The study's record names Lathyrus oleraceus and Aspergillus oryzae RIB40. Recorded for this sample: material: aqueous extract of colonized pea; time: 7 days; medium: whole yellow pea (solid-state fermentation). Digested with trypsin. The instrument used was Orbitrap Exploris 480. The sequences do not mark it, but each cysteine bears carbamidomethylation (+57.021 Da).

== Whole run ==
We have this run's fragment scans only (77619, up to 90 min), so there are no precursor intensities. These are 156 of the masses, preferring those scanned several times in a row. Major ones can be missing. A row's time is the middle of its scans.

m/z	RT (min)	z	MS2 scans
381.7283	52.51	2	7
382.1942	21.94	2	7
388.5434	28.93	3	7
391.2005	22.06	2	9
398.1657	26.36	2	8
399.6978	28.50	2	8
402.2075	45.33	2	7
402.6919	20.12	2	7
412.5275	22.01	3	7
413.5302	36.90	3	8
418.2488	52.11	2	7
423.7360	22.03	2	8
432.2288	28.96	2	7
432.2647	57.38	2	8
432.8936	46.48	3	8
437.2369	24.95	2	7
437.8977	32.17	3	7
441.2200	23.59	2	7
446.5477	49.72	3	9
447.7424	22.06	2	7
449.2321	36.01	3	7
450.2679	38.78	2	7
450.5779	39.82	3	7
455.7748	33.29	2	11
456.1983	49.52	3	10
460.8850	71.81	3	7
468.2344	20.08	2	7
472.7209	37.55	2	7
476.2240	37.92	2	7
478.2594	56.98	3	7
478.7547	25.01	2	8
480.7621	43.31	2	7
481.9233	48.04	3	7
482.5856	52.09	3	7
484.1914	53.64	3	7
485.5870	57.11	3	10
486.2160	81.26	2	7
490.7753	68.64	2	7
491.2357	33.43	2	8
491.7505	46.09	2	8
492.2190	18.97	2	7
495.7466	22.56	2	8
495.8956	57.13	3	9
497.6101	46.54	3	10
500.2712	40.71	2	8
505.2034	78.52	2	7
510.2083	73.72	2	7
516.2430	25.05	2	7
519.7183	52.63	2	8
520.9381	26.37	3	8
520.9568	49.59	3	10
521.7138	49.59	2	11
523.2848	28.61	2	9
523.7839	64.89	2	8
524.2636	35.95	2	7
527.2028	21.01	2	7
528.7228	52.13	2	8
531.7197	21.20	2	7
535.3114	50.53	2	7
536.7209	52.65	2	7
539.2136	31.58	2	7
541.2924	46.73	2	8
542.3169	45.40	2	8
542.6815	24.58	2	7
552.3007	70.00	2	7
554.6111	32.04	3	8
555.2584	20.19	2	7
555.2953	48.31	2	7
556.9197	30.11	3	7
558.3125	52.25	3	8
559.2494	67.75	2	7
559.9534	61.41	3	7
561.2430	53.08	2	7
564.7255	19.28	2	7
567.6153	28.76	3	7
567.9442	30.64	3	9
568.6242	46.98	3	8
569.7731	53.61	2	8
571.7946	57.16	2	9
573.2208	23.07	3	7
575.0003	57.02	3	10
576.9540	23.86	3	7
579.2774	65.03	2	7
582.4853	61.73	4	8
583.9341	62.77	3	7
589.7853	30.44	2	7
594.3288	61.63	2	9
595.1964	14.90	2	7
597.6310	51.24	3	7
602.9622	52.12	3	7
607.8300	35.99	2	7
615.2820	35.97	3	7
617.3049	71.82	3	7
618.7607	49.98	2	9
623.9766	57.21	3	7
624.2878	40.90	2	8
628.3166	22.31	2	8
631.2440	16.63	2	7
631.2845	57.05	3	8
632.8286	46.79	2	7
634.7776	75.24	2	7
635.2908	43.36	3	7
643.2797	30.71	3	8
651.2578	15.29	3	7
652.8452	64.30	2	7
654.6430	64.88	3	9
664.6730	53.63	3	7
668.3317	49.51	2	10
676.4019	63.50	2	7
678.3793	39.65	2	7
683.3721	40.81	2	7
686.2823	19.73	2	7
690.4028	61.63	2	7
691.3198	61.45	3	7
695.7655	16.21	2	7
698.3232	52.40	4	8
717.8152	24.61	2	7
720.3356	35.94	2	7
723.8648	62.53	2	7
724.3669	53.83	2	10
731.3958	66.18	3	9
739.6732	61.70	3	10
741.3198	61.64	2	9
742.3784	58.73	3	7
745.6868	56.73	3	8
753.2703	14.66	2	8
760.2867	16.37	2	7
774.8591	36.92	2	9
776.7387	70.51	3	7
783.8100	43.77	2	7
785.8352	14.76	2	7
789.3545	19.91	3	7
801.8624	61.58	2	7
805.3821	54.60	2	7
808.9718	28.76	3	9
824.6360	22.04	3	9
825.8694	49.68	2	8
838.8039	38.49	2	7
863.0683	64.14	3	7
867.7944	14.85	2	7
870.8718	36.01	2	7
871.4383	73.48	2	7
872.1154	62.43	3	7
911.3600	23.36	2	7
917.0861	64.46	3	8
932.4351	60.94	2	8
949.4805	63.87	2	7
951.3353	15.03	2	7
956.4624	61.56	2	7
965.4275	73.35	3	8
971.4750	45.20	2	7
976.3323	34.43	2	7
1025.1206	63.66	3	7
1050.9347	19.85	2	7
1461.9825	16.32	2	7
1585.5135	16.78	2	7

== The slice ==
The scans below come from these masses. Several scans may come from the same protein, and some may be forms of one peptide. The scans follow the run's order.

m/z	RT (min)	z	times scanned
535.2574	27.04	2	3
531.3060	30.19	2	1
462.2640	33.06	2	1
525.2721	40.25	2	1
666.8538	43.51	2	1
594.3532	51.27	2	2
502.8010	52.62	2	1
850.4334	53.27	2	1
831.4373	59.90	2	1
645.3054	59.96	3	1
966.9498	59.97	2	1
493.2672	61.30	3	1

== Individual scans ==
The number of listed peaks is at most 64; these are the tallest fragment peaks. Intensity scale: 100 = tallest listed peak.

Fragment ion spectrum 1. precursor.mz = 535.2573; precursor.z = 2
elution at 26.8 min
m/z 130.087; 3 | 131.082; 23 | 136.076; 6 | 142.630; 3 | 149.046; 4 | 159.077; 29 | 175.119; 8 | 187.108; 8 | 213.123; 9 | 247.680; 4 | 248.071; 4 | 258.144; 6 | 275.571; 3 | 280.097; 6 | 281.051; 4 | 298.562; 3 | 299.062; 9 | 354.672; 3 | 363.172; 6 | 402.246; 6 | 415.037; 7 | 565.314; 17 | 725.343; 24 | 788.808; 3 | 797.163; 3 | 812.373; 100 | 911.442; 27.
Identified fragments: y1 +R at 175.119 | y3 +QV at 402.246 | y4 +Y at 565.314 | y5 +C at 725.343 | y5++ at 363.172 | y6 +S at 812.373 | y7 +V at 911.442 | b2 +SA at 159.077 | b3 +V at 258.144 | a2 at 131.082 | internal-VS at 187.108 | internal-SC at 248.071 | immonium Y at 136.076
Assignment: SAVSCYQVR, 99%

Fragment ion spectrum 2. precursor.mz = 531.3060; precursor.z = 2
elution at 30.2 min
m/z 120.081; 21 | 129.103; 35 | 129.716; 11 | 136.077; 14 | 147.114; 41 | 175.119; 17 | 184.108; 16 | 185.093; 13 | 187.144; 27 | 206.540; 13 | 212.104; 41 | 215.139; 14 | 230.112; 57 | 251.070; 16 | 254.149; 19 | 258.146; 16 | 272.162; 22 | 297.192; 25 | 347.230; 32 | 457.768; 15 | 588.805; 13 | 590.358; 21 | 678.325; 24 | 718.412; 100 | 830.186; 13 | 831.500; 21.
Identified fragments: y1 +K at 147.114 | y3 +VT at 347.230 | y6 +GSV at 590.358 | y8 +GA at 718.412 | y9 +I at 831.500 | b3 +GAT at 230.112 | y1-H2O at 129.103 | y10-H2O++ at 457.768 | b3-H2O at 212.104 | internal-TI-CO at 187.144 | internal-TI at 215.139 | internal-TIG-H2O at 254.149 | internal-TIG at 272.162
Assignment: GATIGAGSVVTK with an M+1 precursor, 90%

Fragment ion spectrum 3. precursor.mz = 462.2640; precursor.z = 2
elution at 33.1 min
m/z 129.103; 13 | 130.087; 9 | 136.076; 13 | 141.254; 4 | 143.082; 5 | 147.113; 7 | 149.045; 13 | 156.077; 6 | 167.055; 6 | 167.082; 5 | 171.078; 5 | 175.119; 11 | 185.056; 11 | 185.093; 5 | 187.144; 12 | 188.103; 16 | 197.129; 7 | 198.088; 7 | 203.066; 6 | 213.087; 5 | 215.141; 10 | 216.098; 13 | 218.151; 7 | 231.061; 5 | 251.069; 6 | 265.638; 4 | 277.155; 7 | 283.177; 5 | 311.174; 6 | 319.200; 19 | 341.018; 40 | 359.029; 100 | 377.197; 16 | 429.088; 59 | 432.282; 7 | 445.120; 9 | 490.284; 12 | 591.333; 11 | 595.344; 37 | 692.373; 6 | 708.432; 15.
Identified fragments: y1 +K at 147.113 | y2 +A at 218.151 | y3 +T at 319.200 | y4 +I at 432.282 | y5 +Y at 595.344 | y6 +I at 708.432 | b2 +NT at 216.098 | y1-H2O at 129.103 | y1-NH3 at 130.087 | b2-H2O at 198.088 | b3-H2O at 311.174 | a2 at 188.103 | immonium Y at 136.076
Assignment: NTIYITAK, 99%
Probably co-isolated: DDTTIAMR [z=2] - y1 at 175.119 | b2 at 231.061 | y3 at 377.197 | y4 at 490.284 | y5 at 591.333 | y6 at 692.373

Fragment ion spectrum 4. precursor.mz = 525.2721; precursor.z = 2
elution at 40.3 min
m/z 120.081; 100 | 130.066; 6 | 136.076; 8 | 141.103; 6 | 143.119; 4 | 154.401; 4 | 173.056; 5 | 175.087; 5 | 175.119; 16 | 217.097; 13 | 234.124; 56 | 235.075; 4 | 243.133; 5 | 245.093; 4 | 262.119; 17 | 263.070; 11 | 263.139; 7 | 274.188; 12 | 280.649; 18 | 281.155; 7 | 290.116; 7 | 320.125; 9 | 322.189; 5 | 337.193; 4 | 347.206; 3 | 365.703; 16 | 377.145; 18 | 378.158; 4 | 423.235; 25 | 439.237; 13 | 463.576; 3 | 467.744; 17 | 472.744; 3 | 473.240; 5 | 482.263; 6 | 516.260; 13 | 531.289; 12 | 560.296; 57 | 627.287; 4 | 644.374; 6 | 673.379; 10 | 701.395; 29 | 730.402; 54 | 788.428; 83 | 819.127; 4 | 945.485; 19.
Identified fragments: y1 +R at 175.119 | y2 +V at 274.188 | y4 +QE at 531.289 | y5 +L at 644.374 | y6 +G at 701.395 | y7 +S at 788.428 | b2 +NF at 262.119 | b2-NH3 at 245.093 | a2 at 234.124 | immonium F at 120.081
Assignment: NFSGLQEVR, 99%

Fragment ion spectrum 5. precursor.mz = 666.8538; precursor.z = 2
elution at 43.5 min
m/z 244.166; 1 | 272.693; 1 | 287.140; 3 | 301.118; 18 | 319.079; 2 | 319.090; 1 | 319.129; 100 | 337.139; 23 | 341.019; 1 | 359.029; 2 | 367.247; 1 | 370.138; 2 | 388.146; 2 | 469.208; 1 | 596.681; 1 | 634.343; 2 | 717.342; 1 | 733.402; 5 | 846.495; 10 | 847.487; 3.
Identified fragments: y6 at 634.343 | y7 +V at 733.402 | y8 +I at 846.495 | b3 +ADN at 301.118 | b4 +S at 388.146 | b4-H2O at 370.138 | b5-H2O at 469.208
Assignment: ADNSVIVATDSIK, 90%

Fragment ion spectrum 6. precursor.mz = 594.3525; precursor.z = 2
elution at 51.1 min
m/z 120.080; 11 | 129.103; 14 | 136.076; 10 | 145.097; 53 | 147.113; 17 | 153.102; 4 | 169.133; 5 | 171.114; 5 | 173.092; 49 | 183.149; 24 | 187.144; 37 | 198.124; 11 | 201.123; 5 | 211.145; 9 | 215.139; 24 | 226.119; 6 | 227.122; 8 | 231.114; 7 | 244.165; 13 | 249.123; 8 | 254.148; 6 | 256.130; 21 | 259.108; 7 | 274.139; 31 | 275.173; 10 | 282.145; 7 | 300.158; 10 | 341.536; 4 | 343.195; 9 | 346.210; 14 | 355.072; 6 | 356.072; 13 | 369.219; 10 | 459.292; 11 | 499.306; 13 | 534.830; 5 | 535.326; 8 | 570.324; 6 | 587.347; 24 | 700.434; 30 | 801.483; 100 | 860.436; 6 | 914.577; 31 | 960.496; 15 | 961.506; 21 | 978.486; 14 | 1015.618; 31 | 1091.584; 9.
Identified fragments: y1 +K at 147.113 | y3 +GA at 275.173 | y4 +A at 346.210 | y5 +L at 459.292 | y6 +Q at 587.347 | y7 +I at 700.434 | y8 +T at 801.483 | y9 +L at 914.577 | y10 +T at 1015.618 | b2 +TA at 173.092 | b3 +T at 274.139 | y1-H2O at 129.103 | y2-NH3 at 201.123 | y6-NH3 at 570.324 | y10-H2O++ at 499.306 | y11-H2O++ at 534.830 | y11-NH3++ at 535.326 | b3-H2O at 256.130 | b4-H2O at 369.219 | a2 at 145.097 | internal-TL-CO at 187.144 | internal-TL at 215.139 | internal-TIQ at 343.195
Assignment: TATLTIQLAGAK, 99%

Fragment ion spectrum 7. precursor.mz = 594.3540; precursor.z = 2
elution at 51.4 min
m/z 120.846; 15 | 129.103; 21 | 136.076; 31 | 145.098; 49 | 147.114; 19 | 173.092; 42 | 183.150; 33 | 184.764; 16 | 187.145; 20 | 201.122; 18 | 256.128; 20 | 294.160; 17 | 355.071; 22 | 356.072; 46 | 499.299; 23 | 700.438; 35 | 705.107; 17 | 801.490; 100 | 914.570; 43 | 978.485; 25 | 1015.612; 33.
The same precursor as scan 6 and at about the same time. The peaks in common include scan 6's b2, y1, y7, y8, y9 and y10.
Identified fragments: y1 +K at 147.114 | y7 at 700.438 | y8 +T at 801.490 | y9 +L at 914.570 | y10 +T at 1015.612 | b2 +TA at 173.092 | y1-H2O at 129.103 | y2-NH3 at 201.122 | y10-H2O++ at 499.299 | b3-H2O at 256.128 | a2 at 145.098
Assignment: TATLTIQLAGAK, 90%

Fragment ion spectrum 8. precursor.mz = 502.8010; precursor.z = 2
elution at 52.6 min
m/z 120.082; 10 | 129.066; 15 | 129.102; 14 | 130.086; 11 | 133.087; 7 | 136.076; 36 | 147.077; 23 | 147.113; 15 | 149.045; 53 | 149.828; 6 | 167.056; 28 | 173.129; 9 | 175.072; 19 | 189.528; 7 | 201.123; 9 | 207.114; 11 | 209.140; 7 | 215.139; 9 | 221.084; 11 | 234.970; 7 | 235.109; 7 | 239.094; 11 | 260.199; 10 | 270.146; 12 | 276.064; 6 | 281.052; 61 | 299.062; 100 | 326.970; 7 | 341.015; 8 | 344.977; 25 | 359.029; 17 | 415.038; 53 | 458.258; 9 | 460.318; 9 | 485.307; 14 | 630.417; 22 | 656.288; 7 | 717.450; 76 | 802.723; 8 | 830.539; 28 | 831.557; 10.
Identified fragments: y1 +K at 147.113 | y2 +L at 260.199 | y4 +TV at 460.318 | y6 +GL at 630.417 | y7 +S at 717.450 | y8 +L at 830.539 | b2 +SS at 175.072 | y1-H2O at 129.102 | y1-NH3 at 130.086 | b3-H2O at 270.146 | a2 at 147.077
Assignment: SSLSGLTVLK, 99%

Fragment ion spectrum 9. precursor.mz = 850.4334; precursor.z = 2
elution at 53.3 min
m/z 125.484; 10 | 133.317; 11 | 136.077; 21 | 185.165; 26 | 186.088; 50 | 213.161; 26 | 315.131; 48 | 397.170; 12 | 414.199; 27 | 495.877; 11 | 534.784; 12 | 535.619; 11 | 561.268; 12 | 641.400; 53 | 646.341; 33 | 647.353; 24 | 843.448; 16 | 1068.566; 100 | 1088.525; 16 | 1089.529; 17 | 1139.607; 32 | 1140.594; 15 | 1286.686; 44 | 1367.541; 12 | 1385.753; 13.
Identified fragments: y6 at 641.400 | y8 +SD at 843.448 | y10 +PQ at 1068.566 | y10++ at 534.784 | y11 +A at 1139.607 | y12 +F at 1286.686 | y13 +V at 1385.753 | b2 +NA at 186.088 | b3 +E at 315.131 | b4 +V at 414.199 | b5 +F at 561.268 | b4-NH3 at 397.170
Assignment: NAEVFAPQSDPNGLIK, 90%

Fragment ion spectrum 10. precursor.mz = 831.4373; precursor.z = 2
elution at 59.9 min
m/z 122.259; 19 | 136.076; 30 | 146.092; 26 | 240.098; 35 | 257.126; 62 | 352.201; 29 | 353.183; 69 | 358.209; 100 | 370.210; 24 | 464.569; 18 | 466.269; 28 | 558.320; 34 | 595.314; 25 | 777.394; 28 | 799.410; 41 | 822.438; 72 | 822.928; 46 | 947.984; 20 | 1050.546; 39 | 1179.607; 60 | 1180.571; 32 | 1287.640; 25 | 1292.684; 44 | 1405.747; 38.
Identified fragments: y3 +PNK at 358.209 | y5 +SL at 558.320 | y9 at 1050.546 | y10 +E at 1179.607 | y11 +I at 1292.684 | y12 +L at 1405.747 | b2 +QQ at 257.126 | b3 +L at 370.210 | b2-NH3 at 240.098 | b3-H2O at 352.201 | b3-NH3 at 353.183 | b4-NH3 at 466.269 | b5-NH3 at 595.314 | b11-NH3 at 1287.640 | prec-H2O++ at 822.438 | prec-NH3++ at 822.928 | immonium Y at 136.076
Assignment: QQLIETVEYSLPNK, 90%

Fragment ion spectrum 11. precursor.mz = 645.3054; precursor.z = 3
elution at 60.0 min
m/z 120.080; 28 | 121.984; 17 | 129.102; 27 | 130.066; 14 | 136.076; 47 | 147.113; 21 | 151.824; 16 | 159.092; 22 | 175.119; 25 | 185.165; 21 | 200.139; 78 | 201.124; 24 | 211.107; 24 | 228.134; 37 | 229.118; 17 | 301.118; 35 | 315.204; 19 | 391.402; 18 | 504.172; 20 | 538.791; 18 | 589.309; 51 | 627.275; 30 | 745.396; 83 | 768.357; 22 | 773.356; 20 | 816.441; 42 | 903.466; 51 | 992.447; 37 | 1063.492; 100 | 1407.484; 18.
Identified fragments: y1 +R at 175.119 | y4 +EVW at 589.309 | y6 +GV at 745.396 | y7 +A at 816.441 | y8 +S at 903.466 | b2 +VQ at 228.134 | b6 at 773.356 | b2-NH3 at 211.107 | b5-NH3 at 627.275 | a2 at 200.139 | internal-VE-CO at 201.124 | internal-VE at 229.118 | immonium W at 159.092
Assignment: VQETWEQESAGVEVWR with an M+1 precursor, 85% / another sequence or form, 15%

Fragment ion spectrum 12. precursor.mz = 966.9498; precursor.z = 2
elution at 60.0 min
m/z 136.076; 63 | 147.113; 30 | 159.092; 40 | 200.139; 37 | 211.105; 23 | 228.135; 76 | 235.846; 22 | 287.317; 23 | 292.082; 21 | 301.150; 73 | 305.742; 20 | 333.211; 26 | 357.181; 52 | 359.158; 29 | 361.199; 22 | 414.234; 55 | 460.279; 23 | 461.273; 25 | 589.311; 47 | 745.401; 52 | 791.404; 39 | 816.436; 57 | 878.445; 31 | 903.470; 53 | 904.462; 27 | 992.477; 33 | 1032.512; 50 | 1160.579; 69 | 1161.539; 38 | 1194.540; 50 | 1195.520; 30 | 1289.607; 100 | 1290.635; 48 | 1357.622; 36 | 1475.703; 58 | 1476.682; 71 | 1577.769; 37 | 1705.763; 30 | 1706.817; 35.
Identified fragments: y2 +WR at 361.199 | y4 +EV at 589.311 | y6 +GV at 745.401 | y7 +A at 816.436 | y8 +S at 903.470 | y9 +E at 1032.512 | y10 +Q at 1160.579 | y11 +E at 1289.607 | y12 +W at 1475.703 | b2 +VQ at 228.135 | b3 +E at 357.181 | b2-NH3 at 211.105 | a2 at 200.139 | internal-QET at 359.158 | immonium W at 159.092
Assignment: VQETWEQESAGVEVWR, 90%
Probably co-isolated: SVNIVNYTPSDSYTYSDNSGSWQSVK [z=3] - y1 at 147.113 | b3 at 301.150 | y3 at 333.211 | b4 at 414.234 | y4 at 461.273 | y7 at 791.404 | y8 at 878.445 | y9 at 992.477 | y11 at 1194.540

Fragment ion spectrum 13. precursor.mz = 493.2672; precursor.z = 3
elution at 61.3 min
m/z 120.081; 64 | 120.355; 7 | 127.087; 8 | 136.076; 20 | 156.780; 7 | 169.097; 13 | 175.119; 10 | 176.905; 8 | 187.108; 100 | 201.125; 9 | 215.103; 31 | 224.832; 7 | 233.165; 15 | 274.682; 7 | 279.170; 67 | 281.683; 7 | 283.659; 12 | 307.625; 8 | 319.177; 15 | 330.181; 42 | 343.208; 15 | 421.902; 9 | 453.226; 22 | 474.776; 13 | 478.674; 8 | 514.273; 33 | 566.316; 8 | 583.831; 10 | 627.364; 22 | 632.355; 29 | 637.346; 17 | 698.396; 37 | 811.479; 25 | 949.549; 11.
Identified fragments: y1 +R at 175.119 | y3 +PA at 343.208 | y5 +GN at 514.273 | y6 +L at 627.364 | y7 +A at 698.396 | y8 +L at 811.479 | y9++ +H at 474.776 | y11++ +AF at 583.831 | y12++ +P at 632.355 | y12+++ at 421.902 | b2 +DV at 215.103 | a2 at 187.108 | internal-PA at 169.097 | internal-PAFH at 453.226 | internal-PAFHLA at 637.346 | immonium F at 120.081
Assignment: DVPAFHLALGNPAR, 99%

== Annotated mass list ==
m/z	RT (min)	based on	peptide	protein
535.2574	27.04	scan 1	SAVSCYQVR	DNA, SC012 (Q2UDJ7)
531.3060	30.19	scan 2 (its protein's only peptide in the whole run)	GATIGAGSVVTK with an M+1 precursor	DNA, SC011 (Q2TZG7) (rests on one peptide)
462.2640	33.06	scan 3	NTIYITAK	Uricase (Q2U050)
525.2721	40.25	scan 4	NFSGLQEVR	Uricase (Q2U050)
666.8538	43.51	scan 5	ADNSVIVATDSIK	Uricase (Q2U050)
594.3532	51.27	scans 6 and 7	TATLTIQLAGAK	DNA, SC012 (Q2UDJ7)
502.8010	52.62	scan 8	SSLSGLTVLK	Uricase (Q2U050)
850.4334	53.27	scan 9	NAEVFAPQSDPNGLIK	Uricase (Q2U050)
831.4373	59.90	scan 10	QQLIETVEYSLPNK	Uricase (Q2U050)
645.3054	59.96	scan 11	VQETWEQESAGVEVWR with an M+1 precursor	DNA, SC012 (Q2UDJ7)
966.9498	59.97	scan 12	VQETWEQESAGVEVWR	DNA, SC012 (Q2UDJ7)
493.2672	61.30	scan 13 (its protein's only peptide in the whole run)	DVPAFHLALGNPAR	DNA, SC011 (Q2TZG7) (rests on one peptide)

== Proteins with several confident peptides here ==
- Scans 1, 6, 7, 11 and 12: 3 peptides of DNA, SC012 (AO090012000148, Q2UDJ7). These scans cover residues 83-98, 197-208 and 255-263 of its 312 residues.
- Scans 2 and 13: 2 peptides of DNA, SC011 (AO090011000859, Q2TZG7). These scans cover residues 88-113 of its 128 residues.
- Scans 3, 4, 5, 8, 9 and 10: 6 peptides of Uricase (AO090011000588, Q2U050). These scans cover residues 50-70, 145-154, 191-199, 243-256 and 275-290 of its 302 residues.